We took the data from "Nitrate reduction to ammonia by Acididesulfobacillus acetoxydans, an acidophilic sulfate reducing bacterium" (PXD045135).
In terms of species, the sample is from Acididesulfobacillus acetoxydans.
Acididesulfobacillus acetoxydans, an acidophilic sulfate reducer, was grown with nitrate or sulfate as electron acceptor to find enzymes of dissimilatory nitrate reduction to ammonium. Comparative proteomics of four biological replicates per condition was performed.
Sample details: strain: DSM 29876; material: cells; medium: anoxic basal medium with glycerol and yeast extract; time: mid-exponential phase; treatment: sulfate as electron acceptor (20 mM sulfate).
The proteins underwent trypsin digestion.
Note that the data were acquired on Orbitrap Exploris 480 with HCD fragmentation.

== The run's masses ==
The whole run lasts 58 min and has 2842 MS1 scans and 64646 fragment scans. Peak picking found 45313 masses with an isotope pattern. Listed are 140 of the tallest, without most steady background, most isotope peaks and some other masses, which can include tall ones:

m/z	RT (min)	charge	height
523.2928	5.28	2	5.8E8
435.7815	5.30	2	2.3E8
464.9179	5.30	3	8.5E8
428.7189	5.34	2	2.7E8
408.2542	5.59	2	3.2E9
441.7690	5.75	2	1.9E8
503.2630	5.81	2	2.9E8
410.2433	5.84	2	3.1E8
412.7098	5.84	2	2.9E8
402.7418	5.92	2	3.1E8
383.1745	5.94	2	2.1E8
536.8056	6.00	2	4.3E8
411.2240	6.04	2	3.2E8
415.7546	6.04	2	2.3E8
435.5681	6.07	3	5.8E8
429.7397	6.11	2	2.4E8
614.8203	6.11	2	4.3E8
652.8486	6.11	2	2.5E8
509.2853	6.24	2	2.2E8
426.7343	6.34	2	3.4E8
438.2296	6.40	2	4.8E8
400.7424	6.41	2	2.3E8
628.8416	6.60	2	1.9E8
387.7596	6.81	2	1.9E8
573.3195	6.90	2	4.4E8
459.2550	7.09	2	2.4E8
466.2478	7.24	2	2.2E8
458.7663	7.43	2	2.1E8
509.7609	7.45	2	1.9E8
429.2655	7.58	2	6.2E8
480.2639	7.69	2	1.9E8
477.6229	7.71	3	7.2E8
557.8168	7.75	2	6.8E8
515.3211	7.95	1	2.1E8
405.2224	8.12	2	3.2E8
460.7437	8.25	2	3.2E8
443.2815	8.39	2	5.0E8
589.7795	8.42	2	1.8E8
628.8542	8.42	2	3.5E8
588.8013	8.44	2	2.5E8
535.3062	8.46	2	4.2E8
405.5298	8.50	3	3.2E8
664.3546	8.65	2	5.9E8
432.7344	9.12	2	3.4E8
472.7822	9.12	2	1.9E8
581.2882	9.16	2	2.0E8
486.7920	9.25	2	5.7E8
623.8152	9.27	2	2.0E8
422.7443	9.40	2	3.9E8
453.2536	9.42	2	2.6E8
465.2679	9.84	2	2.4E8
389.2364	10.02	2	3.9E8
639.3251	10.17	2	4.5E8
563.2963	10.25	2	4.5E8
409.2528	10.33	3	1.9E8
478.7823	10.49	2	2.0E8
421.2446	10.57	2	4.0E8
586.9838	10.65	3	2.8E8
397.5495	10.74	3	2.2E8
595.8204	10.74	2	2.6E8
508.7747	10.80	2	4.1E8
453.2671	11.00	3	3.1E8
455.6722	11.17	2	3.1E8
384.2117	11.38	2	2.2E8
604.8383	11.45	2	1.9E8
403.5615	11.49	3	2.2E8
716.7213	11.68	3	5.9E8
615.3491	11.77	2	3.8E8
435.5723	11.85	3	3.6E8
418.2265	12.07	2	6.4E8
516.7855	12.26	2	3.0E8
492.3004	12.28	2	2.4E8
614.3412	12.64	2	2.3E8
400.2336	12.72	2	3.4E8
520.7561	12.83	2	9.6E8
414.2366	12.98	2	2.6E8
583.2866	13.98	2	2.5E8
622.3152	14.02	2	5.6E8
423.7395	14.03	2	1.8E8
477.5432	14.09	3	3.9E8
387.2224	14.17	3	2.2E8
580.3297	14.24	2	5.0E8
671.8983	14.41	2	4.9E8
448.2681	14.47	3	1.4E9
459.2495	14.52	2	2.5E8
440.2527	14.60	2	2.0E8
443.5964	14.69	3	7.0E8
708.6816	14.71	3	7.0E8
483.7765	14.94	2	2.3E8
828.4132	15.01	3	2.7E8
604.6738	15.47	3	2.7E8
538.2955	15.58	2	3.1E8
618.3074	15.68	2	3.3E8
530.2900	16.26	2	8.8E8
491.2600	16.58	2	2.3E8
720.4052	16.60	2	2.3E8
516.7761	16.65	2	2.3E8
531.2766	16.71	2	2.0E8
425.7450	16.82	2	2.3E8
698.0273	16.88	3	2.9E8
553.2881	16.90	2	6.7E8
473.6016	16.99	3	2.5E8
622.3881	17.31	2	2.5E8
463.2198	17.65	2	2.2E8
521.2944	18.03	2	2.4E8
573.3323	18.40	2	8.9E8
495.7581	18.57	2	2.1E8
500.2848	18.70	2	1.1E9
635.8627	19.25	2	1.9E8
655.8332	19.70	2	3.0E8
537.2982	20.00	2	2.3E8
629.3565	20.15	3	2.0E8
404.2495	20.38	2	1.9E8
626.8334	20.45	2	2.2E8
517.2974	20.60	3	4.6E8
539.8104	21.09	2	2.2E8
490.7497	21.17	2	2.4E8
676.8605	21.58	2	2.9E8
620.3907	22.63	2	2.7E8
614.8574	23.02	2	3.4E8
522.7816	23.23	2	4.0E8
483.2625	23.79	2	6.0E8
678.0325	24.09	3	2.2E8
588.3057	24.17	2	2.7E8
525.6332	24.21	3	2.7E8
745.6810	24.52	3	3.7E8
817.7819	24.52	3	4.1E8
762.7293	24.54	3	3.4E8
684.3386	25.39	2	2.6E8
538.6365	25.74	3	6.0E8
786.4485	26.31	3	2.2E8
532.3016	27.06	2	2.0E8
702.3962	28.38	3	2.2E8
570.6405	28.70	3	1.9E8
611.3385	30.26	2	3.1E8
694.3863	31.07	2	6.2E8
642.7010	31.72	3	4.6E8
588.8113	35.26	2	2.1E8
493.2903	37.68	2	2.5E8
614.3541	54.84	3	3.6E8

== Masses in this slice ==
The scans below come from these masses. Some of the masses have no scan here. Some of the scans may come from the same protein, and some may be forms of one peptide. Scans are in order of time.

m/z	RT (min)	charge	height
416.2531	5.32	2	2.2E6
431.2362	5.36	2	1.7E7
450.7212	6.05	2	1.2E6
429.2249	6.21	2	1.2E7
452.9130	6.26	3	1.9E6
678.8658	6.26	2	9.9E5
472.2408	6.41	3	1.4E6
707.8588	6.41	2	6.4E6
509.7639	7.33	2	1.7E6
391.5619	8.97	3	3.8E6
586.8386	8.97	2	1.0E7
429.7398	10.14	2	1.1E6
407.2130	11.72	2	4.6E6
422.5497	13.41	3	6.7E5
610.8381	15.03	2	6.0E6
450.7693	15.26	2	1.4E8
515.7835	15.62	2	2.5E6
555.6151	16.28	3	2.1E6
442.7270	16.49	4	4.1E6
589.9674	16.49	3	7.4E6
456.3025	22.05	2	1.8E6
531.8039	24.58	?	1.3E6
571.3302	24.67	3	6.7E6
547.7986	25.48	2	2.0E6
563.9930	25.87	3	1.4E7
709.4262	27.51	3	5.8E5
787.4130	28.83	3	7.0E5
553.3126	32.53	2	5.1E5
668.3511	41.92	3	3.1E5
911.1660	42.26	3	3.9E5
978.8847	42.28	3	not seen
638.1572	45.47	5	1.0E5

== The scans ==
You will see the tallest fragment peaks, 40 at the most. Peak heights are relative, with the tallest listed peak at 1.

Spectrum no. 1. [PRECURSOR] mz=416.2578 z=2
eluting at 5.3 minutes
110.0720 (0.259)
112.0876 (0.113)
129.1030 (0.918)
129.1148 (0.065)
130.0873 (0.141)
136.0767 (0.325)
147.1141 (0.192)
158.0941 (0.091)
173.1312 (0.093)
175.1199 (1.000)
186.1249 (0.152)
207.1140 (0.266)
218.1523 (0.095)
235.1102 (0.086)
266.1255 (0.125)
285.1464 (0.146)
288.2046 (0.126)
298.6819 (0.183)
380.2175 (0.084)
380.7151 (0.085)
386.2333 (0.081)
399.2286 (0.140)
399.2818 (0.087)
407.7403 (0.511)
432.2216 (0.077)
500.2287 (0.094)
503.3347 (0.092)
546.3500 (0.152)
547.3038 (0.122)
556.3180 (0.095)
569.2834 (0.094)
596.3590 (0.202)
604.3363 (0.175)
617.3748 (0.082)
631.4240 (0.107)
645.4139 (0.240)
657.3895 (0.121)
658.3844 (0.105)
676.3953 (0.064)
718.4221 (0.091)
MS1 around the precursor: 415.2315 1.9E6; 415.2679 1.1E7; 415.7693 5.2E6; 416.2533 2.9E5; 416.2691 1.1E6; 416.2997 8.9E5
Interpretation: unidentified

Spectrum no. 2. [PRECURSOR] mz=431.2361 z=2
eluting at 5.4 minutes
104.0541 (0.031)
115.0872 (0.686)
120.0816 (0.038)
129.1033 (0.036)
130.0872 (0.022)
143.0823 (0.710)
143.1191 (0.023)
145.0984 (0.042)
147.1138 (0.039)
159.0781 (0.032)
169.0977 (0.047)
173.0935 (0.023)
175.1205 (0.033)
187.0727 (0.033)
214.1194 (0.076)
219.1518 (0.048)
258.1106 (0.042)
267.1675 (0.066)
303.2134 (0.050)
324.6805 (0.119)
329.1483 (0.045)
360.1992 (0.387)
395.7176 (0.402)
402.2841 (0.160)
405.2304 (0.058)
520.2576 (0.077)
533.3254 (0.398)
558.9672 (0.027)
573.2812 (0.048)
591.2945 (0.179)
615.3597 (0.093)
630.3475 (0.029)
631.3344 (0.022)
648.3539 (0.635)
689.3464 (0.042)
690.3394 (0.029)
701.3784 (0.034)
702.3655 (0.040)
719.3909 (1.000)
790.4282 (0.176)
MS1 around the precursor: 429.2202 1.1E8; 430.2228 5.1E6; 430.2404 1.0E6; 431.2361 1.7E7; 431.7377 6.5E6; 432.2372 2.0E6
Interpretation: AAADMVRK
Assignment confidence: 0.99
Alternative assignments: nothing close
Source protein: Glutaredoxin (DEACI_2470, A0A8S0WZ48)
Annotation:
* 147.1138 = y1
* 303.2134 = y2
* 402.2841 = y3
* 533.3254 = y4
* 267.1675 = y4^2+
* 648.3539 = y5
* 324.6805 = y5^2+
* 719.3909 = y6
* 360.1992 = y6^2+
* 790.4282 = y7
* 395.7176 = y7^2+
* 143.0823 = b2
* 214.1194 = b3
* 329.1483 = b4
* 129.1033 = y1-H2O
* 130.0872 = y1-NH3
* 630.3475 = y5-H2O
* 701.3784 = y6-H2O
* 702.3655 = y6-NH3
* 115.0872 = a2
* 159.0781 = internal AD-CO
* 187.0727 = internal AD
* 258.1106 = internal AAD
* 104.0541 = imm. M

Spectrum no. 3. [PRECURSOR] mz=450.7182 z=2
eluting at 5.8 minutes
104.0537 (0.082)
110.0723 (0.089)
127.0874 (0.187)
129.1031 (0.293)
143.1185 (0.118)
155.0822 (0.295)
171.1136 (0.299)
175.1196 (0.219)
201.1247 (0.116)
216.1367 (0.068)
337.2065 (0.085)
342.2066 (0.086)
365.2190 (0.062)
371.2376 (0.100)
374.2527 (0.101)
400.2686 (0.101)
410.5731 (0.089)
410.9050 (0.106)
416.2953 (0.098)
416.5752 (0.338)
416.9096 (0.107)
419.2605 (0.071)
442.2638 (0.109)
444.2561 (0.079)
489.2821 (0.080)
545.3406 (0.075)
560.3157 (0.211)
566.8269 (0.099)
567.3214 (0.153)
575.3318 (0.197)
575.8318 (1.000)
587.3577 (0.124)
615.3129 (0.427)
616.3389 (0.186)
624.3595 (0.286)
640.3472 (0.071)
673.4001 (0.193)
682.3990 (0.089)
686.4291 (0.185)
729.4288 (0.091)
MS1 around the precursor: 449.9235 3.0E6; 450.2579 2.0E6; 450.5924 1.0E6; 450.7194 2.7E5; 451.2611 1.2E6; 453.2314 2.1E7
Interpretation: GPMPAGNEK
Assignment confidence: 0.90
Alternative assignments: nothing close
Source protein: Putative competence-damage inducible protein (cinA, A0A8S0XCI5)
Annotation:
* 615.3129 = y6
* 155.0822 = b2
* 129.1031 = y1-H2O
* 127.0874 = a2
* 104.0537 = imm. M

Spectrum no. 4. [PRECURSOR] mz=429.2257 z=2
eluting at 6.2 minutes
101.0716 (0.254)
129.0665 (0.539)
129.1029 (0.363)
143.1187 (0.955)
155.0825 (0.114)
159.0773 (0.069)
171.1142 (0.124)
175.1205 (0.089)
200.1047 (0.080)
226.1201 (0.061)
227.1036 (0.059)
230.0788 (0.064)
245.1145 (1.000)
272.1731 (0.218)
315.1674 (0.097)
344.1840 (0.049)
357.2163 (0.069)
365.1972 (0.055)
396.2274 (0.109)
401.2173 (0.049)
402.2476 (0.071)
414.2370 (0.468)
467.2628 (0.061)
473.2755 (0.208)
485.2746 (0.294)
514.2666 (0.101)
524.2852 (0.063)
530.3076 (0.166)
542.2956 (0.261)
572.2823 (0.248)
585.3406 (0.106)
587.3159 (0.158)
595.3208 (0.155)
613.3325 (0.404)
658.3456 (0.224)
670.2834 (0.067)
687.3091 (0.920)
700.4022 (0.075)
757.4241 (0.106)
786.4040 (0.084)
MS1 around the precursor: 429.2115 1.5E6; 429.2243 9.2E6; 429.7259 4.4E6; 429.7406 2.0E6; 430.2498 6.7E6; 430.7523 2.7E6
Interpretation: AGAGEKVPE
Assignment confidence: 0.99
Alternative assignments: nothing close
Source protein: Uncharacterized protein (DEACI_2541, A0A8S0WZP4)
Annotation:
* 245.1145 = y2
* 344.1840 = y3
* 658.3456 = y6
* 365.1972 = y7^2+
* 786.4040 = y8
* 129.0665 = b2
* 200.1047 = b3
* 514.2666 = b6
* 613.3325 = b7
* 227.1036 = y2-H2O
* 595.3208 = b7-H2O
* 101.0716 = a2
* 585.3406 = a7
* 315.1674 = internal GEK
* 357.2163 = internal EKV
* 414.2370 = internal GEKV
Likely interfering peptide: TGLNPQTK (2+), giving b2 159.0773, y4 473.2755, y5 587.3159, y6 700.4022, y7 757.4241

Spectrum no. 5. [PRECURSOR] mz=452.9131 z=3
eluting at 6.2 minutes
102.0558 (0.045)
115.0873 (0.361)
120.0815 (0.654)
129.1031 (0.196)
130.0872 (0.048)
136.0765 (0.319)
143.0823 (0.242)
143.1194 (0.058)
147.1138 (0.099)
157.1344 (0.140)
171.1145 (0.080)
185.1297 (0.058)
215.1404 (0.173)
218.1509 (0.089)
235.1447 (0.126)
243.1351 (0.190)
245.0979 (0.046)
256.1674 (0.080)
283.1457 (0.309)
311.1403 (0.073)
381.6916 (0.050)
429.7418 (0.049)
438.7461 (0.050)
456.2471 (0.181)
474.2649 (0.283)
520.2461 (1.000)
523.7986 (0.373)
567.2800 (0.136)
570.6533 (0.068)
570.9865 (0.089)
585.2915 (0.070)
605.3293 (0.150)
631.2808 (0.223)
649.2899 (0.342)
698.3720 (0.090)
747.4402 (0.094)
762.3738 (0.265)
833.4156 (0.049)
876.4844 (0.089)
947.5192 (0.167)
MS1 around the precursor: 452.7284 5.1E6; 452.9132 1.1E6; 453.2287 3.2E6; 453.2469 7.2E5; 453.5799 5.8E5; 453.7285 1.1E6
Interpretation: FYVAEGKKSEAK
Assignment confidence: 0.99
Alternative assignments: nothing close
Source protein: Tetratricopeptide repeat (DEACI_0240, A0A8S0WKU4)
Annotation:
* 147.1138 = y1
* 218.1509 = y2
* 747.4402 = y7
* 876.4844 = y8
* 438.7461 = y8^2+
* 947.5192 = y9
* 474.2649 = y9^2+
* 523.7986 = y10^2+
* 605.3293 = y11^2+
* 311.1403 = b2
* 129.1031 = y1-H2O
* 130.0872 = y1-NH3
* 429.7418 = y8-H2O^2+
* 283.1457 = a2
* 143.1194 = internal VA-CO
* 171.1145 = internal VA
* 102.0558 = imm. E
* 120.0815 = imm. F
* 136.0765 = imm. Y
Likely interfering peptide: AAIEPM(+15.99)EK (2+), giving b2 143.0823, b3 256.1674, y4 520.2461, y5 649.2899, y6 762.3738, y7 833.4156

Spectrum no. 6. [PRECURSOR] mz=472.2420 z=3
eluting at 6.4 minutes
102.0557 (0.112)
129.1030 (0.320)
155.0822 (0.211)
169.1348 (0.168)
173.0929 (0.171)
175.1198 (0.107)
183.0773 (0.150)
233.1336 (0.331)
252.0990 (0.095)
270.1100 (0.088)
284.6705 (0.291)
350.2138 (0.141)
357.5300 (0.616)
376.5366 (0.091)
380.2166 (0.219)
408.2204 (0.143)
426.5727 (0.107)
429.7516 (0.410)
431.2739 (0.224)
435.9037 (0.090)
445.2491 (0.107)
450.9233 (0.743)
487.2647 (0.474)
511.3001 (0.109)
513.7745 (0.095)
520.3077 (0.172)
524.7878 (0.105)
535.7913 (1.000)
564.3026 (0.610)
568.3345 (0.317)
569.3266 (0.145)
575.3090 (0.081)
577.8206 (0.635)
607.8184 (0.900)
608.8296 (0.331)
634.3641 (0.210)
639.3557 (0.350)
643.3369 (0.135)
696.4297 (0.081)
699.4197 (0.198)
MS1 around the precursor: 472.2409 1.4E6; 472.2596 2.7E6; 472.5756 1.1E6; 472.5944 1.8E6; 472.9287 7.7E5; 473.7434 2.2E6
Interpretation: EASGPDVSRGGVQR
Assignment confidence: 0.99
Alternative assignments: nothing close
Source protein: ATP-dependent protease ATPase subunit HslU (hslU, A0A8S0XZS8)
Annotation:
* 175.1198 = y1
* 380.2166 = y7^2+
* 429.7516 = y8^2+
* 487.2647 = y9^2+
* 535.7913 = y10^2+
* 564.3026 = y11^2+
* 376.5366 = y11^3+
* 607.8184 = y12^2+
* 643.3369 = y13^2+
* 183.0773 = b2-H2O
* 270.1100 = b3-H2O
* 102.0557 = a1
* 173.0929 = a2
* 155.0822 = internal GP

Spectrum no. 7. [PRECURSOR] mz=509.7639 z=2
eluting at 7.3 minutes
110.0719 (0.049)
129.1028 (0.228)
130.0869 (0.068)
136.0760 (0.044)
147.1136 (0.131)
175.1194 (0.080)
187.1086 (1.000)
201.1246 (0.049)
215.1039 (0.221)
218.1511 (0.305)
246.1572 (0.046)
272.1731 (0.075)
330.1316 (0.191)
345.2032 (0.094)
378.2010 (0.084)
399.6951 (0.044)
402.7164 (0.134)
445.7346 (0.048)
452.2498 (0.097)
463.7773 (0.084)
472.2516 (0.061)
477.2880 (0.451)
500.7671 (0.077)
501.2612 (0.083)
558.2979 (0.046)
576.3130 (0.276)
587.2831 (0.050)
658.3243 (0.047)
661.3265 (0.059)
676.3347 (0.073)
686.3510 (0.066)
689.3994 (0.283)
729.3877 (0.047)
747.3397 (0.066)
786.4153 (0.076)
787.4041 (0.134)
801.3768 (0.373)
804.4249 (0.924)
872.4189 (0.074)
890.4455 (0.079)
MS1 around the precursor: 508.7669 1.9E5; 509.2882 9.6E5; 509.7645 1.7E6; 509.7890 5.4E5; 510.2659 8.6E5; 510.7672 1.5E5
Interpretation: DVDISRDAK
Assignment confidence: 0.99
Alternative assignments: nothing close
Source protein: Glutaredoxin (DEACI_2470, A0A8S0WZ48)
Annotation:
* 147.1136 = y1
* 218.1511 = y2
* 576.3130 = y5
* 689.3994 = y6
* 345.2032 = y6^2+
* 804.4249 = y7
* 402.7164 = y7^2+
* 452.2498 = y8^2+
* 215.1039 = b2
* 330.1316 = b3
* 686.3510 = b6
* 801.3768 = b7
* 872.4189 = b8
* 129.1028 = y1-H2O
* 130.0869 = y1-NH3
* 201.1246 = y2-NH3
* 472.2516 = y4-NH3
* 558.2979 = y5-H2O
* 786.4153 = y7-H2O
* 787.4041 = y7-NH3
* 187.1086 = a2

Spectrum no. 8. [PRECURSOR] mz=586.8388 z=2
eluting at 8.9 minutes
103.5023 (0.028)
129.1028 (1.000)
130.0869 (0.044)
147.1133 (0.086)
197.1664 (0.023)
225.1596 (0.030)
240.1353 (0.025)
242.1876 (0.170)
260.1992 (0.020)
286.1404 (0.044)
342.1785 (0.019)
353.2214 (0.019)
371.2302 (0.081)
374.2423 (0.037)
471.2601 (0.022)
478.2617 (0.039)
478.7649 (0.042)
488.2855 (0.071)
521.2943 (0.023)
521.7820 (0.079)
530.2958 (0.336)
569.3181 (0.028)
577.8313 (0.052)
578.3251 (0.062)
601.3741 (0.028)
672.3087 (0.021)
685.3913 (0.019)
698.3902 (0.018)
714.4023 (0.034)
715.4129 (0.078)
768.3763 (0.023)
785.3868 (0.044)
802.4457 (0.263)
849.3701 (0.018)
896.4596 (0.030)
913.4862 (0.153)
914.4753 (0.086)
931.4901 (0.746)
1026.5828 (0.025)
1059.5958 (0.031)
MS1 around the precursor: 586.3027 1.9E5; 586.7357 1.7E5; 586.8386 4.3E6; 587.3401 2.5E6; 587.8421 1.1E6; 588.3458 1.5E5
Interpretation: LKESNLNNIK
Assignment confidence: 0.99
Alternative assignments: nothing close
Source protein: Ribonuclease J (rnj, A0A8S0W4M4)
Annotation:
* 147.1133 = y1
* 260.1992 = y2
* 374.2423 = y3
* 488.2855 = y4
* 601.3741 = y5
* 715.4129 = y6
* 802.4457 = y7
* 931.4901 = y8
* 530.2958 = y9^2+
* 242.1876 = b2
* 371.2302 = b3
* 685.3913 = b6
* 913.4862 = b8
* 129.1028 = y1-H2O
* 130.0869 = y1-NH3
* 471.2601 = y4-NH3
* 698.3902 = y6-NH3
* 521.2943 = y9-H2O^2+
* 521.7820 = y9-NH3^2+
* 225.1596 = b2-NH3
* 353.2214 = b3-H2O
* 896.4596 = b8-NH3
* 577.8313 = prec-H2O^2+
* 578.3251 = prec-NH3^2+
* 342.1785 = internal NLN

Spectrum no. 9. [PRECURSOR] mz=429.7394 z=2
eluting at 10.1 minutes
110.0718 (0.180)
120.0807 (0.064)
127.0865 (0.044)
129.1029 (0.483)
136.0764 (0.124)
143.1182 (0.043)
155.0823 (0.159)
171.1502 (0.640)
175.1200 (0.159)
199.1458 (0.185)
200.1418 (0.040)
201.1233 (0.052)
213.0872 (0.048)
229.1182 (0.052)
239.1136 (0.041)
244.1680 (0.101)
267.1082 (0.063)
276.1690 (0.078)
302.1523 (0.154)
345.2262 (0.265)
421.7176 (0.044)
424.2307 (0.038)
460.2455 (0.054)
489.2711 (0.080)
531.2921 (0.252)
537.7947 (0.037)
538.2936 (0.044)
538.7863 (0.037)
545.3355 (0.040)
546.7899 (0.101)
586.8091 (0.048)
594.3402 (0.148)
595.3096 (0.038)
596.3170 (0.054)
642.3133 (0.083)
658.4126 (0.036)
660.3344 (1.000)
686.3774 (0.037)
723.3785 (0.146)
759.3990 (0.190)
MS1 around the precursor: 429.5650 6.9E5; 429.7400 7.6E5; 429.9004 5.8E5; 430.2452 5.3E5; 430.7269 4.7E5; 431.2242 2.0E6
Interpretation: VVEADGLR
Assignment confidence: 0.99
Alternative assignments: nothing close
Source protein: Indolepyruvate oxidoreductase subunit IorB (DEACI_1778, A0A8S0Y2S6)
Annotation:
* 175.1200 = y1
* 345.2262 = y3
* 531.2921 = y5
* 660.3344 = y6
* 759.3990 = y7
* 199.1458 = b2
* 171.1502 = a2
* 201.1233 = internal VE-CO
* 229.1182 = internal VE

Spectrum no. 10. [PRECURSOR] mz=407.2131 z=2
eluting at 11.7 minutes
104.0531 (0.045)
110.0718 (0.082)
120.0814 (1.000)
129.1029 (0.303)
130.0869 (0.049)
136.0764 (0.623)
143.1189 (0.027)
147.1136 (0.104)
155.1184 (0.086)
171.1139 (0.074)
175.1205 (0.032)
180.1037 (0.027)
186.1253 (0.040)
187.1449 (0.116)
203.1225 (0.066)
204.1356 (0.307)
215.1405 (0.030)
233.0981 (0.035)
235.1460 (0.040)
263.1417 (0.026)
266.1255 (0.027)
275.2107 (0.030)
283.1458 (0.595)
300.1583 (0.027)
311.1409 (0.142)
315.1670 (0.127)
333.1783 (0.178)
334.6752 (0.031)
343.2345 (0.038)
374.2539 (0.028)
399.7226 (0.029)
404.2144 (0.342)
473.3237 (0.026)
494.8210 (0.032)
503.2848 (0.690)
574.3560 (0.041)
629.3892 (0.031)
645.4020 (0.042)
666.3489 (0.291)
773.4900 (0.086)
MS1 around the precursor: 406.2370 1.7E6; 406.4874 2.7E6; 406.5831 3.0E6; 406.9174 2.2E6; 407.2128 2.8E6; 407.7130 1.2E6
Compared with scan 5, the neutral mass is about 543.31 Da lighter. Recurring here: that scan's b2 and y1. Moved by the same mass: that scan's y7 to 204.1356 (y2 here), y8 to 333.1783 (y3 here), y9 to 404.2144 (y4 here).
Interpretation: FYVAEGK
Assignment confidence: 0.99
Alternative assignments: nothing close
Source protein: Tetratricopeptide repeat (DEACI_0240, A0A8S0WKU4)
Annotation:
* 147.1136 = y1
* 204.1356 = y2
* 333.1783 = y3
* 404.2144 = y4
* 503.2848 = y5
* 666.3489 = y6
* 311.1409 = b2
* 129.1029 = y1-H2O
* 130.0869 = y1-NH3
* 186.1253 = y2-H2O
* 315.1670 = y3-H2O
* 283.1458 = a2
* 143.1189 = internal VA-CO
* 171.1139 = internal VA
* 235.1460 = internal YV-CO
* 263.1417 = internal YV
* 300.1583 = internal VAE
* 120.0814 = imm. F
* 136.0764 = imm. Y

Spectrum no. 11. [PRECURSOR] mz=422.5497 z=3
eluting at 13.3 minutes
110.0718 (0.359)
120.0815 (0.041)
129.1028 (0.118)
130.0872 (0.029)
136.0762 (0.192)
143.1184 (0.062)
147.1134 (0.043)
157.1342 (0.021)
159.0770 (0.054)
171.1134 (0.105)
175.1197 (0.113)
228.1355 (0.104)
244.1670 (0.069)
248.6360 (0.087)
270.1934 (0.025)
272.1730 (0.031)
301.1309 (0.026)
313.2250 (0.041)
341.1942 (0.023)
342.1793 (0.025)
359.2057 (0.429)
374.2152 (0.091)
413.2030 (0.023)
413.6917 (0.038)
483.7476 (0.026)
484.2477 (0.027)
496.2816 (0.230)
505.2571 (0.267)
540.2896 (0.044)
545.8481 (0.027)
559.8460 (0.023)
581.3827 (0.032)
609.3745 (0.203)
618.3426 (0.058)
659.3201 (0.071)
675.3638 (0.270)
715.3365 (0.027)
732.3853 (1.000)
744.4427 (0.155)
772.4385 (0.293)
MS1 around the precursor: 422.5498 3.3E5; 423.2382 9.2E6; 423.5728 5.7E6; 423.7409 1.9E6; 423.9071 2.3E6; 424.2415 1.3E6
Interpretation: DALSRHFYEK
Assignment confidence: 0.90
Alternative assignments: nothing close
Source protein: Ribonuclease J (rnj, A0A8S0W4M4)
Annotation:
* 147.1134 = y1
* 483.7476 = y7^2+
* 540.2896 = y8^2+
* 129.1028 = y1-H2O
* 130.0872 = y1-NH3
* 159.0770 = a2
* 110.0718 = imm. H
* 120.0815 = imm. F
* 136.0762 = imm. Y
* 484.2477 = y7^2+ 13C

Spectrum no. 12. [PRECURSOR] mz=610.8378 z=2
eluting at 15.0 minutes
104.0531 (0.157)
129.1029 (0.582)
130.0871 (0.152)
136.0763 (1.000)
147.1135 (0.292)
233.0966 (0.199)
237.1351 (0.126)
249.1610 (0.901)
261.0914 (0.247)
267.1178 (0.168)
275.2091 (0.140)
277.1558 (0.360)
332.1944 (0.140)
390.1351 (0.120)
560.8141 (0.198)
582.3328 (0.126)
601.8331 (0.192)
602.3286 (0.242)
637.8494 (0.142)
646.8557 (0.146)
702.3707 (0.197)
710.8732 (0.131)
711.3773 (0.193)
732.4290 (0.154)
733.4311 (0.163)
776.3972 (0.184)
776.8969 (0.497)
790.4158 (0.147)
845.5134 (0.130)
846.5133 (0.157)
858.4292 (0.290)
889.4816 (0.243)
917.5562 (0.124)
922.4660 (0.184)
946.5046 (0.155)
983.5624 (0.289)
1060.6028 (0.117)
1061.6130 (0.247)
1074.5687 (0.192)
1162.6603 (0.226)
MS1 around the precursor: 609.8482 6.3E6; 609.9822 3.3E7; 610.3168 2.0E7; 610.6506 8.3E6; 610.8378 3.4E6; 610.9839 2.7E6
Interpretation: ELDRYIVGQK
Assignment confidence: 0.90
Alternative assignments: nothing close
Source protein: ATP-dependent protease ATPase subunit HslU (hslU, A0A8S0XZS8)
Annotation:
* 147.1135 = y1
* 332.1944 = y3
* 790.4158 = b6
* 889.4816 = b7
* 946.5046 = b8
* 1074.5687 = b9
* 129.1029 = y1-H2O
* 130.0871 = y1-NH3
* 601.8331 = prec-H2O^2+
* 602.3286 = prec-NH3^2+
* 136.0763 = imm. Y

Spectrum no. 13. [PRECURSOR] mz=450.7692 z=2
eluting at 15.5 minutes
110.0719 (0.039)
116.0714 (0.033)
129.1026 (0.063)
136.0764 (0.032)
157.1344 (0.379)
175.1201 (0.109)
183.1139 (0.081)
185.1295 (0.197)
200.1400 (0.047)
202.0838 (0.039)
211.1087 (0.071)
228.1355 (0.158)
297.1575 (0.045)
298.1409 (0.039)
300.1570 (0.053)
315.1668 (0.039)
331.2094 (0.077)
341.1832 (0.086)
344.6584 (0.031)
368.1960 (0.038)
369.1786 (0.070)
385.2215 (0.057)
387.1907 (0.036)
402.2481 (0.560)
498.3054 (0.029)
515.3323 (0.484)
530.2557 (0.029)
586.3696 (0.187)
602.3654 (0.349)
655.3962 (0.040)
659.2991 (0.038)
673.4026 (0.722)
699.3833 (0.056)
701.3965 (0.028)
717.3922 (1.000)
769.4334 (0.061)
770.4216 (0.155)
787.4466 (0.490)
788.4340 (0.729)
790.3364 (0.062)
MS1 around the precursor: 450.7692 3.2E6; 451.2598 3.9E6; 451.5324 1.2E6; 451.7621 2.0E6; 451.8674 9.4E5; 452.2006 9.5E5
Interpretation: INSALGLRG
Assignment confidence: 0.99
Alternative assignments: nothing close
Source protein: Glutaredoxin (DEACI_2470, A0A8S0WZ48)
Annotation:
* 402.2481 = y4
* 515.3323 = y5
* 586.3696 = y6
* 673.4026 = y7
* 787.4466 = y8
* 228.1355 = b2
* 315.1668 = b3
* 385.2215 = y4-NH3
* 498.3054 = y5-NH3
* 655.3962 = y7-H2O
* 769.4334 = y8-H2O
* 770.4216 = y8-NH3
* 211.1087 = b2-NH3
* 297.1575 = b3-H2O
* 298.1409 = b3-NH3
* 368.1960 = b4-H2O
* 369.1786 = b4-NH3
* 200.1400 = a2
* 157.1344 = internal AL-CO
* 185.1295 = internal AL
* 202.0838 = internal NS

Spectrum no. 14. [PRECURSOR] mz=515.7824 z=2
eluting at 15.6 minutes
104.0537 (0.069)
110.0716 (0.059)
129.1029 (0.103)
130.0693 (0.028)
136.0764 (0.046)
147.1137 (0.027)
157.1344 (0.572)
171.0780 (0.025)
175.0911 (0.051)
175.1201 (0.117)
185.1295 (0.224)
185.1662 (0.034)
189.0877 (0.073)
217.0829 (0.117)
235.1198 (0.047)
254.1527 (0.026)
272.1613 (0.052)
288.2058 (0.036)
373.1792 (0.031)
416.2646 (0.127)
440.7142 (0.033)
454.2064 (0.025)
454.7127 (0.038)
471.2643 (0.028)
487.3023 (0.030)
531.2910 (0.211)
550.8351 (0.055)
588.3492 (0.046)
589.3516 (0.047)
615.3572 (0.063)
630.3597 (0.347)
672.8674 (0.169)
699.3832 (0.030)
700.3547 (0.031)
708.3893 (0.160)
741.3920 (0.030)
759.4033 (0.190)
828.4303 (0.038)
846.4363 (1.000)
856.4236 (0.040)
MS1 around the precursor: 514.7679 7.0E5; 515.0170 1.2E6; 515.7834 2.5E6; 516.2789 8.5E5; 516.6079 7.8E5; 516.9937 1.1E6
Interpretation: ALSEVDQIR
Assignment confidence: 0.99
Alternative assignments: nothing close
Source protein: ACT domain-containing protein (DEACI_0380, A0A8S0Y3W8)
Annotation:
* 175.1201 = y1
* 288.2058 = y2
* 416.2646 = y3
* 531.2910 = y4
* 630.3597 = y5
* 759.4033 = y6
* 846.4363 = y7
* 185.1295 = b2
* 272.1613 = b3
* 741.3920 = y6-H2O
* 828.4303 = y7-H2O
* 254.1527 = b3-H2O
* 157.1344 = a2
* 189.0877 = internal SE-CO
* 217.0829 = internal SE

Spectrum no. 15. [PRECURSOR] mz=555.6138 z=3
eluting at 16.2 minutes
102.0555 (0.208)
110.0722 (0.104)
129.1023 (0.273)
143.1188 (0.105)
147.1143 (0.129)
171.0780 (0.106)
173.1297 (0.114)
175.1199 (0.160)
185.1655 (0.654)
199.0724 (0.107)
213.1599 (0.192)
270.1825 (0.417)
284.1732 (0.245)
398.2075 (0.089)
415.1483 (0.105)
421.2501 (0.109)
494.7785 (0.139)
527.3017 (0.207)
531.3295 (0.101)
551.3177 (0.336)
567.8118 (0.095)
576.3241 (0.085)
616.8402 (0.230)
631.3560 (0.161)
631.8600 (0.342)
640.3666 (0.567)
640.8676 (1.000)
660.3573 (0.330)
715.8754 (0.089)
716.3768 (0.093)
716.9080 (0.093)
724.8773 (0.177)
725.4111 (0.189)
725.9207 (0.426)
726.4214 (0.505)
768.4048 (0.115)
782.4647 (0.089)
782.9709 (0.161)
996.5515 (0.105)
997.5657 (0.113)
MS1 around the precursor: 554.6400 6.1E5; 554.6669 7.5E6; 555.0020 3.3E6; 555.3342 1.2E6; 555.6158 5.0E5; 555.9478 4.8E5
Interpretation: ESESMLEEAKEKVR
Assignment confidence: 0.99
Alternative assignments: nothing close
Source protein: Ribonuclease J (rnj, A0A8S0W4M4)
Annotation:
* 175.1199 = y1
* 531.3295 = y4
* 494.7785 = y8^2+
* 551.3177 = y9^2+
* 616.8402 = y10^2+
* 660.3573 = y11^2+
* 724.8773 = y12^2+
* 421.2501 = y7-H2O^2+
* 715.8754 = y12-H2O^2+
* 199.0724 = b2-H2O
* 415.1483 = b4-H2O
* 102.0555 = a1
* 716.3768 = y12-H2O^2+ 13C

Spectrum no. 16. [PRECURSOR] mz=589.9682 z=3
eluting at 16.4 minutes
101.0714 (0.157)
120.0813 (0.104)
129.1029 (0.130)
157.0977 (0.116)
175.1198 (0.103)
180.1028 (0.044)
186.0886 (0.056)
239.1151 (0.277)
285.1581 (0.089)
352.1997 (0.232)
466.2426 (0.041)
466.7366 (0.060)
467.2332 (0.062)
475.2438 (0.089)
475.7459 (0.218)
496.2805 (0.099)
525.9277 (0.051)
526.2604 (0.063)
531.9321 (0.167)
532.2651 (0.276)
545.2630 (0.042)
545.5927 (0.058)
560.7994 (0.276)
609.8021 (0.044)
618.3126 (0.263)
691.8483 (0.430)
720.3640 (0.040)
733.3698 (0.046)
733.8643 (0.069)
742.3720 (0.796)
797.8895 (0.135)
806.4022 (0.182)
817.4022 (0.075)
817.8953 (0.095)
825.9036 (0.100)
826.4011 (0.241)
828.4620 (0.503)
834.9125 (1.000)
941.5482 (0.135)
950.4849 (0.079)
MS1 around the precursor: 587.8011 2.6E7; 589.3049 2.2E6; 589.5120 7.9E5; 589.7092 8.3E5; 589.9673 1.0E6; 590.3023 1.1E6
Interpretation: VGQTFDEAFRNAKER
Assignment confidence: 0.99
Alternative assignments: nothing close
Source protein: Ribonuclease J (rnj, A0A8S0W4M4)
Annotation:
* 175.1198 = y1
* 496.2805 = y8^2+
* 560.7994 = y9^2+
* 618.3126 = y10^2+
* 691.8483 = y11^2+
* 742.3720 = y12^2+
* 806.4022 = y13^2+
* 834.9125 = y14^2+
* 157.0977 = b2
* 285.1581 = b3
* 609.8021 = y10-NH3^2+
* 733.3698 = y12-H2O^2+
* 733.8643 = y12-NH3^2+
* 797.8895 = y13-NH3^2+
* 825.9036 = y14-H2O^2+
* 826.4011 = y14-NH3^2+
* 129.1029 = a2
* 186.0886 = internal GQ
* 101.0714 = imm. Q
* 120.0813 = imm. F

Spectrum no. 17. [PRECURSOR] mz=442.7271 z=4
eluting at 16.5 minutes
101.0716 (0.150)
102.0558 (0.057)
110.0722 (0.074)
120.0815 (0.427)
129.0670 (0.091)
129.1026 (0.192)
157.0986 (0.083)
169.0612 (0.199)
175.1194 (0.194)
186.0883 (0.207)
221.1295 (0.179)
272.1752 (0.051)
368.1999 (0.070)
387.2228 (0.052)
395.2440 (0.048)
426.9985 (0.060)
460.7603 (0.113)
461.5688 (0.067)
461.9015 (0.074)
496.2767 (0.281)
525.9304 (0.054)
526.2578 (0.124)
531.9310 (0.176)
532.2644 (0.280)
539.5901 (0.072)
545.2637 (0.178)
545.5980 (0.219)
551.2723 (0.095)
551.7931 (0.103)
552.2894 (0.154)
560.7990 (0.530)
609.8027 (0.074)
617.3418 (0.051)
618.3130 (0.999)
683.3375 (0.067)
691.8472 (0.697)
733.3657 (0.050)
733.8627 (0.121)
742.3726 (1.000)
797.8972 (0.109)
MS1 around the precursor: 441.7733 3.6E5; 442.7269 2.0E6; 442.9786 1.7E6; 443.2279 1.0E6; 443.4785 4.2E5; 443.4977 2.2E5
The same neutral mass as scan 16, at another charge and at about the same time. Shared peaks include that scan's b2, y1, y8^2+, y9^2+, y10^2+, y11^2+ and y12^2+.
Interpretation: VGQTFDEAFRNAKER
Assignment confidence: 0.99
Alternative assignments: nothing close
Source protein: Ribonuclease J (rnj, A0A8S0W4M4)
Annotation:
* 175.1194 = y1
* 617.3418 = y5
* 387.2228 = y6^2+
* 460.7603 = y7^2+
* 496.2767 = y8^2+
* 560.7990 = y9^2+
* 618.3130 = y10^2+
* 691.8472 = y11^2+
* 461.5688 = y11^3+
* 742.3726 = y12^2+
* 157.0986 = b2
* 531.9310 = b14^3+
* 551.7931 = y9-H2O^2+
* 552.2894 = y9-NH3^2+
* 609.8027 = y10-NH3^2+
* 683.3375 = y11-NH3^2+
* 733.3657 = y12-H2O^2+
* 733.8627 = y12-NH3^2+
* 797.8972 = y13-NH3^2+
* 368.1999 = b4-H2O
* 129.1026 = a2
* 186.0883 = internal GQ
* 101.0716 = imm. Q
* 102.0558 = imm. E
* 120.0815 = imm. F
* 461.9015 = y11^3+ 13C
* 532.2644 = b14^3+ 13C

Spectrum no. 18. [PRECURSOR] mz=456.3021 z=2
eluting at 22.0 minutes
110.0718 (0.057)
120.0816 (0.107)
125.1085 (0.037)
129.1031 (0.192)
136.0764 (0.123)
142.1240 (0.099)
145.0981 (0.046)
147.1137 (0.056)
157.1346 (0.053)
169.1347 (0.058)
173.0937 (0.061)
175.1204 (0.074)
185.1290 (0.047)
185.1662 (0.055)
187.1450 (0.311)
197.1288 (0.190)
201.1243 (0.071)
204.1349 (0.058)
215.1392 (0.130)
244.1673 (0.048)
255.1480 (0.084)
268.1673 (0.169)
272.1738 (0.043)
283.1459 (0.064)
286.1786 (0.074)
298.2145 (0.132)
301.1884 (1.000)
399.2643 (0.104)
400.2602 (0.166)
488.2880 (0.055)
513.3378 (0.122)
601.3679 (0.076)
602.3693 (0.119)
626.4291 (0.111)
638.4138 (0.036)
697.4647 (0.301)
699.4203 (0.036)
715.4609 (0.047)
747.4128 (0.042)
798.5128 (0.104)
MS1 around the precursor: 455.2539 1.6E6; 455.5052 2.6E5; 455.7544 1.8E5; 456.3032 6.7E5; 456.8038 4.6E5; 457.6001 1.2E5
Interpretation: LTALLVPGK
Assignment confidence: 0.99
Alternative assignments: nothing close
Source protein: ATP-dependent protease ATPase subunit HslU (hslU, A0A8S0XZS8)
Annotation:
* 147.1137 = y1
* 204.1349 = y2
* 301.1884 = y3
* 400.2602 = y4
* 513.3378 = y5
* 626.4291 = y6
* 697.4647 = y7
* 798.5128 = y8
* 215.1392 = b2
* 286.1786 = b3
* 399.2643 = b4
* 129.1031 = y1-H2O
* 197.1288 = b2-H2O
* 268.1673 = b3-H2O
* 187.1450 = a2
* 145.0981 = internal TA-CO
* 157.1346 = internal AL-CO
* 173.0937 = internal TA
* 185.1290 = internal AL
* 298.2145 = internal ALL

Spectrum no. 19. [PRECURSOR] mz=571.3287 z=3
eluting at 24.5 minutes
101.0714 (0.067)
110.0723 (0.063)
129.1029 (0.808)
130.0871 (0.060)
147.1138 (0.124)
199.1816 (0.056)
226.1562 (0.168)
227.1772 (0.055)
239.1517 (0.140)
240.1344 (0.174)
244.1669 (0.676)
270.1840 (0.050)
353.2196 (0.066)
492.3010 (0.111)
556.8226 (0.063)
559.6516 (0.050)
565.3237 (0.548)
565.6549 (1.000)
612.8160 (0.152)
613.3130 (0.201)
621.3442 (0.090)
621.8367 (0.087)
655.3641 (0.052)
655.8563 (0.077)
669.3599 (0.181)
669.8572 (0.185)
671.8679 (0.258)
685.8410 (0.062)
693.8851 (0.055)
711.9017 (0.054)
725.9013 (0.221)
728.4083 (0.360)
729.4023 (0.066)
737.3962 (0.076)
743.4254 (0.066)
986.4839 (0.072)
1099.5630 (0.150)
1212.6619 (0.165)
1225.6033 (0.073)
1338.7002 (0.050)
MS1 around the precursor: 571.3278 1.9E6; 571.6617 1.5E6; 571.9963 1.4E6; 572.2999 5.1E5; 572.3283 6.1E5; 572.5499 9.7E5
Interpretation: QKLTEELRDEILPK
Assignment confidence: 0.99
Alternative assignments: nothing close
Source protein: ATP-dependent protease ATPase subunit HslU (hslU, A0A8S0XZS8)
Annotation:
* 147.1138 = y1
* 244.1669 = y2
* 492.3010 = y8^2+
* 556.8226 = y9^2+
* 621.3442 = y10^2+
* 671.8679 = y11^2+
* 728.4083 = y12^2+
* 129.1029 = y1-H2O
* 130.0871 = y1-NH3
* 226.1562 = y2-H2O
* 239.1517 = b2-H2O
* 240.1344 = b2-NH3
* 353.2196 = b3-NH3
* 1225.6033 = b10-NH3
* 612.8160 = b10-H2O^2+
* 613.3130 = b10-NH3^2+
* 1338.7002 = b11-NH3
* 669.3599 = b11-H2O^2+
* 669.8572 = b11-NH3^2+
* 725.9013 = b12-H2O^2+
* 101.0714 = a1
* 565.3237 = prec-H2O^3+
* 565.6549 = prec-NH3^3+
* 199.1816 = internal IL-CO
* 227.1772 = internal IL

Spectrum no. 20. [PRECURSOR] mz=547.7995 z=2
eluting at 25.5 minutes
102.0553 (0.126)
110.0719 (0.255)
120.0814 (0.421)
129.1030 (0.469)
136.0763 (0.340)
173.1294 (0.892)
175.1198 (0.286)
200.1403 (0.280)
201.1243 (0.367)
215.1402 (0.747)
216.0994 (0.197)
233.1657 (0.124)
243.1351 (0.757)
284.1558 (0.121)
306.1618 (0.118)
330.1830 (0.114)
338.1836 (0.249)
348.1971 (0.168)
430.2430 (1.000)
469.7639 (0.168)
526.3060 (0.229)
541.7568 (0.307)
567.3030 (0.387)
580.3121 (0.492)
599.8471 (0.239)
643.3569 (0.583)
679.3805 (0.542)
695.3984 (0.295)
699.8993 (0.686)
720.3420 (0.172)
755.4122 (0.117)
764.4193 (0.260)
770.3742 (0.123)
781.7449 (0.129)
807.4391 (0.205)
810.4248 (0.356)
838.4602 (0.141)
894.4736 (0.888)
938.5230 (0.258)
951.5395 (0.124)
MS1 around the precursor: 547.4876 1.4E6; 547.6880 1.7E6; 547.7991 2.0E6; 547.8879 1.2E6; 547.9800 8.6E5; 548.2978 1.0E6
Interpretation: SLSQVLEYR
Assignment confidence: 0.99
Alternative assignments: nothing close
Source protein: AMP-dependent synthetase/ligase (DEACI_1873, A0A8S0X500)
Annotation:
* 175.1198 = y1
* 338.1836 = y2
* 580.3121 = y4
* 679.3805 = y5
* 807.4391 = y6
* 894.4736 = y7
* 201.1243 = b2
* 173.1294 = a2
* 102.0553 = imm. E
* 136.0763 = imm. Y

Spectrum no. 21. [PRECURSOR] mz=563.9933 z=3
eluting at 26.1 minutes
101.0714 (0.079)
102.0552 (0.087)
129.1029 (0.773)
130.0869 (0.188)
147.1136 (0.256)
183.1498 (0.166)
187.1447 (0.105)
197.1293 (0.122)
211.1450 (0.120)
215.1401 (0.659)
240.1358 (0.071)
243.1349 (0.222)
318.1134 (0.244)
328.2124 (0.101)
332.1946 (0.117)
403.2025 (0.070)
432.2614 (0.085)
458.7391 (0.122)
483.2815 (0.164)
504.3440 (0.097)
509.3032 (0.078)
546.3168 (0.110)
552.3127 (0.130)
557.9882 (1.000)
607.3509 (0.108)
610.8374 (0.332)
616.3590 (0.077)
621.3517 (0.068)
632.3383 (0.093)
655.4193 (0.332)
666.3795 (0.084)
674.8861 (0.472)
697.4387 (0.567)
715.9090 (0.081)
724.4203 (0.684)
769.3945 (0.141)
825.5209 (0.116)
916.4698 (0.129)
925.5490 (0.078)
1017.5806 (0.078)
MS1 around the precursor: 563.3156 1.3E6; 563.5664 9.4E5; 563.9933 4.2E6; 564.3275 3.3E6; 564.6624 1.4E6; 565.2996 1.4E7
Interpretation: EIVKELDRYIVGQK
Assignment confidence: 0.99
Alternative assignments: nothing close
Source protein: ATP-dependent protease ATPase subunit HslU (hslU, A0A8S0XZS8)
Annotation:
* 147.1136 = y1
* 332.1946 = y3
* 432.2614 = y7^2+
* 546.3168 = y9^2+
* 610.8374 = y10^2+
* 674.8861 = y11^2+
* 724.4203 = y12^2+
* 243.1349 = b2
* 129.1029 = y1-H2O
* 130.0869 = y1-NH3
* 666.3795 = y11-NH3^2+
* 715.9090 = y12-NH3^2+
* 483.2815 = b8-H2O^2+
* 621.3517 = b10-H2O^2+
* 102.0552 = a1
* 215.1401 = a2
* 557.9882 = prec-H2O^3+
* 101.0714 = imm. Q

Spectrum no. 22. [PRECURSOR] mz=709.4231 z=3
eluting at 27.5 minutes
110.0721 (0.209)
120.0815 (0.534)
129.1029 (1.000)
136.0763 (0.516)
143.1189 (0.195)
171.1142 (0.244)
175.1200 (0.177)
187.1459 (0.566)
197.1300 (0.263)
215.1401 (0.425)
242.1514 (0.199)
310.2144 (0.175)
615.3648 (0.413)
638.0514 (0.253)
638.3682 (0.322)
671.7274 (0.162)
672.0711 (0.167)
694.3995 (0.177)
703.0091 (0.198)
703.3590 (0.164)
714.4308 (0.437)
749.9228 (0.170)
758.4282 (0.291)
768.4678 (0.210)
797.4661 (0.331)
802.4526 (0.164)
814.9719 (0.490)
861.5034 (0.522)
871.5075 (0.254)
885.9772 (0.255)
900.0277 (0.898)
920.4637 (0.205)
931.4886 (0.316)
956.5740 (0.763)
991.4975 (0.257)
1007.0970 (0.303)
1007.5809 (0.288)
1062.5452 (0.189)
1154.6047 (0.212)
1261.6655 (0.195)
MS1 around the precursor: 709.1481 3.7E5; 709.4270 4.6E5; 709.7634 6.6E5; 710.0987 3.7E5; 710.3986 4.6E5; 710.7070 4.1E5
Relative to scan 8, the neutral mass is about 953.58 Da heavier. Shared peaks include scan 8's y7 and y8. Shifted by that mass, divided by the ion's charge: scan 8's y9^2+ to 1007.0970 (y18^2+ here).
Interpretation: LTLGLIQSKLKESNLNNIK
Assignment confidence: 0.99
Alternative assignments: nothing close
Source protein: Ribonuclease J (rnj, A0A8S0W4M4)
Annotation:
* 802.4526 = y7
* 931.4886 = y8
* 694.3995 = y12^2+
* 758.4282 = y13^2+
* 814.9719 = y14^2+
* 871.5075 = y15^2+
* 900.0277 = y16^2+
* 956.5740 = y17^2+
* 638.0514 = y17^3+
* 1007.0970 = y18^2+
* 671.7274 = y18^3+
* 215.1401 = b2
* 129.1029 = y1-H2O
* 749.9228 = y13-NH3^2+
* 197.1300 = b2-H2O
* 310.2144 = b3-H2O
* 187.1459 = a2
* 242.1514 = internal IQ
Likely interfering peptide: LGDKIQLVGDDLFVTNPKR (3+), giving b2 171.1142, y1 175.1200, y5 615.3648, y6 714.4308, b7 768.4678, y7 861.5034, b11 1154.6047, y11 1261.6655

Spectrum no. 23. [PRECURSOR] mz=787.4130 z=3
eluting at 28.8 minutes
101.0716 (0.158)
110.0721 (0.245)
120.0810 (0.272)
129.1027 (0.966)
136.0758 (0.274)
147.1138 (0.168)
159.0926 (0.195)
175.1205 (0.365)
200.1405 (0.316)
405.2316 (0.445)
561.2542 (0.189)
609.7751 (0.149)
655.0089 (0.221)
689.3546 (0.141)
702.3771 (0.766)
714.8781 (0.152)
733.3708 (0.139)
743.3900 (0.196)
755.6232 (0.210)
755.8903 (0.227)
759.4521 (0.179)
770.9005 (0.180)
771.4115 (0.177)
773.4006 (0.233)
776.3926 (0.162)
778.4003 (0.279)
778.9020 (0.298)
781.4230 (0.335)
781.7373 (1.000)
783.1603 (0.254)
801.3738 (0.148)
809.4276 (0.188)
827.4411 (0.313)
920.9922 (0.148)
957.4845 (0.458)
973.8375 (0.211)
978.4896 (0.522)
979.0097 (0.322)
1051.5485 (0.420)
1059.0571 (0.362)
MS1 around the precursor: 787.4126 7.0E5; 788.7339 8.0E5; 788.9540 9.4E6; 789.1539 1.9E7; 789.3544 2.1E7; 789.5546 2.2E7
Interpretation: NIPFRDVDISRDAKAAADMVR
Assignment confidence: 0.90
Alternative assignments: nothing close
Source protein: Glutaredoxin (DEACI_2470, A0A8S0WZ48)
Annotation:
* 175.1205 = y1
* 405.2316 = y3
* 733.3708 = y7
* 702.3771 = y13^2+
* 809.4276 = y15^2+
* 743.3900 = b6
* 957.4845 = b8
* 714.8781 = b12^2+
* 920.9922 = b17^2+
* 200.1405 = a2
* 781.4230 = prec-H2O^3+
* 781.7373 = prec-NH3^3+
* 120.0810 = imm. F

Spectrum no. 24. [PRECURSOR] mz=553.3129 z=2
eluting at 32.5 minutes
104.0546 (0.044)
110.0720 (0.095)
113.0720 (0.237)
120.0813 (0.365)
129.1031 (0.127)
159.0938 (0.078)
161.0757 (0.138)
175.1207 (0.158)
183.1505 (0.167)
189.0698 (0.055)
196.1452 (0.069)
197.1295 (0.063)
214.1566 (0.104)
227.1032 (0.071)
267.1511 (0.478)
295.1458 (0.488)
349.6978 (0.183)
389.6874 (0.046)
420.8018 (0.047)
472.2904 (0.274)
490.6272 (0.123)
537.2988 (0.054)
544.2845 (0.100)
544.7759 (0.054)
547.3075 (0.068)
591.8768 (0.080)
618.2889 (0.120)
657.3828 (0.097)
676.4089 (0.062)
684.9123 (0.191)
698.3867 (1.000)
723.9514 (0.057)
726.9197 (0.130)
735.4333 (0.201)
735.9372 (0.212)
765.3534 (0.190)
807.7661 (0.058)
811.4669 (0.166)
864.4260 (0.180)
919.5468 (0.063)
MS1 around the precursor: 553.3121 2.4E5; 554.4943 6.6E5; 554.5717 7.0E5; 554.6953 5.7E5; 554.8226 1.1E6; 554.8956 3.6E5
Interpretation: FFLPEPLSR
Assignment confidence: 0.90
Alternative assignments: nothing close
Source protein: CO dehydrogenase flavoprotein C-terminal domain (DEACI_1791, A0A8S0W2Y9)
Annotation:
* 175.1207 = y1
* 472.2904 = y4
* 698.3867 = y6
* 349.6978 = y6^2+
* 811.4669 = y7
* 295.1458 = b2
* 267.1511 = a2
* 227.1032 = internal PE
* 120.0813 = imm. F

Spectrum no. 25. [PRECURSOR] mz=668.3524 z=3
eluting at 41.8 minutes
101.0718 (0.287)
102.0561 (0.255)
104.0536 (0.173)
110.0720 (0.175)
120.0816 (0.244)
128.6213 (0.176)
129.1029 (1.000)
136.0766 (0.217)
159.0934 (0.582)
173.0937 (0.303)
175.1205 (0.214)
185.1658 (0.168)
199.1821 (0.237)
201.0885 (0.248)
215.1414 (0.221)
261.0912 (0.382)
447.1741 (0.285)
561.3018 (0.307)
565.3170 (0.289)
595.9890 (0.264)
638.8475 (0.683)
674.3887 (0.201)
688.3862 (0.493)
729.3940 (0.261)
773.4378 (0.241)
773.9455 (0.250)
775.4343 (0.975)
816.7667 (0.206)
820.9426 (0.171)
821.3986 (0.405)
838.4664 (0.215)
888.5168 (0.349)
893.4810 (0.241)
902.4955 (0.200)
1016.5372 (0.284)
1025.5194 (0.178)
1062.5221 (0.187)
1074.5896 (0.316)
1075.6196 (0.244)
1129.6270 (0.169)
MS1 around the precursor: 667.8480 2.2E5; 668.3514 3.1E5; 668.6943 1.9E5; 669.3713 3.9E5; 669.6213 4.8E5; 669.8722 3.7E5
Interpretation: AEQEGIVFLDEIDKIAGR
Assignment confidence: 0.90
Alternative assignments: nothing close
Source protein: ATP-dependent protease ATPase subunit HslU (hslU, A0A8S0XZS8)
Annotation:
* 175.1205 = y1
* 1016.5372 = y9
* 1129.6270 = y10
* 565.3170 = y10^2+
* 638.8475 = y11^2+
* 688.3862 = y12^2+
* 773.4378 = y14^2+
* 201.0885 = b2
* 893.4810 = y16-NH3^2+
* 173.0937 = a2
* 101.0718 = imm. Q
* 102.0561 = imm. E
* 120.0816 = imm. F
* 773.9455 = y14^2+ 13C
Likely interfering peptide: MEWITLTIDGR (2+), giving b2 261.0912, b3 447.1741, y5 561.3018, y6 674.3887, y7 775.4343, y8 888.5168

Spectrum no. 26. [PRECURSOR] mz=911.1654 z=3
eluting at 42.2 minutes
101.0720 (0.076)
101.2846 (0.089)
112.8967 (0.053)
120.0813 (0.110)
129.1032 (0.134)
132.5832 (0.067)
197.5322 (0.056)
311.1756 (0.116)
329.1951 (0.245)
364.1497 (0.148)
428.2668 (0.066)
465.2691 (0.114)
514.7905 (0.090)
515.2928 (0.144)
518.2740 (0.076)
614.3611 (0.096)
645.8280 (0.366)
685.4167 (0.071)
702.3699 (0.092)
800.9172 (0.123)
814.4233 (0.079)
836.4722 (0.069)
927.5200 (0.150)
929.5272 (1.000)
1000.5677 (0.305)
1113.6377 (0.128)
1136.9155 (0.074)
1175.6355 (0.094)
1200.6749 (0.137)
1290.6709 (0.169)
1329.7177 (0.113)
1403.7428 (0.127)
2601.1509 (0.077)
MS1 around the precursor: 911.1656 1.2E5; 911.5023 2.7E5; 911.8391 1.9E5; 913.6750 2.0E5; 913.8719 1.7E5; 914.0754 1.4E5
Interpretation: TM(+15.99)LRPQAITFDIQSLAPFAVSVPGR
Assignment confidence: 0.99
Alternative assignments: nothing close
Source protein: YopX protein (DEACI_1150, A0A8S0XAZ1)
Annotation:
* 329.1951 = y3
* 428.2668 = y4
* 515.2928 = y5
* 614.3611 = y6
* 685.4167 = y7
* 929.5272 = y9
* 465.2691 = y9^2+
* 1000.5677 = y10
* 1113.6377 = y11
* 1200.6749 = y12
* 518.2740 = b4
* 814.4233 = b7
* 927.5200 = b8
* 514.7905 = b9^2+
* 1175.6355 = b10
* 1290.6709 = b11
* 645.8280 = b11^2+
* 1403.7428 = b12
* 702.3699 = b12^2+
* 800.9172 = b14-H2O^2+
* 364.1497 = internal TFD
* 101.0720 = imm. Q
* 120.0813 = imm. F

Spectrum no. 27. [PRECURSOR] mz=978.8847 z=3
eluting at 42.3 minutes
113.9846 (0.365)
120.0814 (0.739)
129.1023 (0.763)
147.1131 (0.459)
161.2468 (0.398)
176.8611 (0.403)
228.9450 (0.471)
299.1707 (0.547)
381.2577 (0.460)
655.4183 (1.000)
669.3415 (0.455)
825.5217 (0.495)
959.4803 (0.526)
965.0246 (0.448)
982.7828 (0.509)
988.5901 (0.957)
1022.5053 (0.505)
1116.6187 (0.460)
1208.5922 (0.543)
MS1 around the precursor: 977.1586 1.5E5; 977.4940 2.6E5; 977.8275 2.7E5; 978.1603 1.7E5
Interpretation: unknown

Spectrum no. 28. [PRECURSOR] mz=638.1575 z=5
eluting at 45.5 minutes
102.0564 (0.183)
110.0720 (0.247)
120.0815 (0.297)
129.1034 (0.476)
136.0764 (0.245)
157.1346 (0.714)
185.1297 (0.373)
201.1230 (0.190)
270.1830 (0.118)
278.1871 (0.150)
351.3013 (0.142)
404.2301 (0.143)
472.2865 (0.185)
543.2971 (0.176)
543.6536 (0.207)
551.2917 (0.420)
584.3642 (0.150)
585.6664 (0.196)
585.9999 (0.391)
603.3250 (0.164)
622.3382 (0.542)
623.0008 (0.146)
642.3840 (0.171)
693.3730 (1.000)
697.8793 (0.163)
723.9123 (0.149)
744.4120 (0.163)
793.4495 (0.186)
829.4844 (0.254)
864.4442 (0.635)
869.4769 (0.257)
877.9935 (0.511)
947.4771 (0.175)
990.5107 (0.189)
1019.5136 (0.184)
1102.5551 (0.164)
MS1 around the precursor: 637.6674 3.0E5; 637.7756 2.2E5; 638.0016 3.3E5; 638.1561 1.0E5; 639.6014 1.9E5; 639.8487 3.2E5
Interpretation: none found

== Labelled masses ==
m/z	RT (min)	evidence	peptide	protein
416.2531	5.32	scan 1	unknown	-
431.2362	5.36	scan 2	AAADMVRK	Glutaredoxin (A0A8S0WZ48)
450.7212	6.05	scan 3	GPMPAGNEK	cinA
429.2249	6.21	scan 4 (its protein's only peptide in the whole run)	AGAGEKVPE	Uncharacterized protein (A0A8S0WZP4) (rests on one peptide)
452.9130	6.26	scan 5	FYVAEGKKSEAK	Tetratricopeptide repeat (A0A8S0WKU4)
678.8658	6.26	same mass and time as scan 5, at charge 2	FYVAEGKKSEAK	Tetratricopeptide repeat (A0A8S0WKU4)
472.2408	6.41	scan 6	EASGPDVSRGGVQR	hslU
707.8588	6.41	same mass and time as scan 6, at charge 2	EASGPDVSRGGVQR	hslU
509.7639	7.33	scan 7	DVDISRDAK	Glutaredoxin (A0A8S0WZ48)
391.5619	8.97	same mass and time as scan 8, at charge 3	LKESNLNNIK	rnj
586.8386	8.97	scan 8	LKESNLNNIK	rnj
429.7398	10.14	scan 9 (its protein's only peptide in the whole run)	VVEADGLR	Indolepyruvate oxidoreductase subunit IorB (A0A8S0Y2S6) (rests on one peptide)
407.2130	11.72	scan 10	FYVAEGK	Tetratricopeptide repeat (A0A8S0WKU4)
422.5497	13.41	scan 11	DALSRHFYEK	rnj
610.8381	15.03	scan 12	ELDRYIVGQK	hslU
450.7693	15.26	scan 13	INSALGLRG	Glutaredoxin (A0A8S0WZ48)
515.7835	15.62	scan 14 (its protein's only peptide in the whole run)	ALSEVDQIR	ACT domain-containing protein (A0A8S0Y3W8) (rests on one peptide)
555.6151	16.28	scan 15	ESESMLEEAKEKVR	rnj
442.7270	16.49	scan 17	VGQTFDEAFRNAKER	rnj
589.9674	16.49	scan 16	VGQTFDEAFRNAKER	rnj
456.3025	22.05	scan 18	LTALLVPGK	hslU
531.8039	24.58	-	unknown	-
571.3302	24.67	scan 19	QKLTEELRDEILPK	hslU
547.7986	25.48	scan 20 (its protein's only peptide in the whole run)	SLSQVLEYR	AMP-dependent synthetase/ligase (A0A8S0X500) (rests on one peptide)
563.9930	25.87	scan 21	EIVKELDRYIVGQK	hslU
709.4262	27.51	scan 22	LTLGLIQSKLKESNLNNIK	rnj
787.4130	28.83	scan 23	NIPFRDVDISRDAKAAADMVR	Glutaredoxin (A0A8S0WZ48)
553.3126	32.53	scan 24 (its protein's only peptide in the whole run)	FFLPEPLSR	CO dehydrogenase flavoprotein C-terminal domain (A0A8S0W2Y9) (rests on one peptide)
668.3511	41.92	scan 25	AEQEGIVFLDEIDKIAGR	hslU
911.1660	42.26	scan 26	TM(+15.99)LRPQAITFDIQSLAPFAVSVPGR	YopX protein (A0A8S0XAZ1)
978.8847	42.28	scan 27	unknown	-
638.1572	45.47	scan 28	unknown	-

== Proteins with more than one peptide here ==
- Scans 2, 7, 13 and 23: 4 peptides of Glutaredoxin (DEACI_2470, A0A8S0WZ48). These scans cover residues 25-46 and 70-78 of its 78 residues.
- Scans 5 and 10: 2 peptides of Tetratricopeptide repeat (DEACI_0240, A0A8S0WKU4). These scans cover residues 159-170 of its 198 residues.
- Scans 6, 12, 18, 19, 21 and 25: 6 peptides of ATP-dependent protease ATPase subunit HslU (hslU, A0A8S0XZS8). These scans cover residues 8-21, 38-51, 131-139 and 263-294 of its 459 residues.
- Scans 8, 11, 15, 16, 17 and 22: 5 peptides of Ribonuclease J (rnj, A0A8S0W4M4). These scans cover residues 97-115, 209-223, 494-507 and 530-539 of its 554 residues.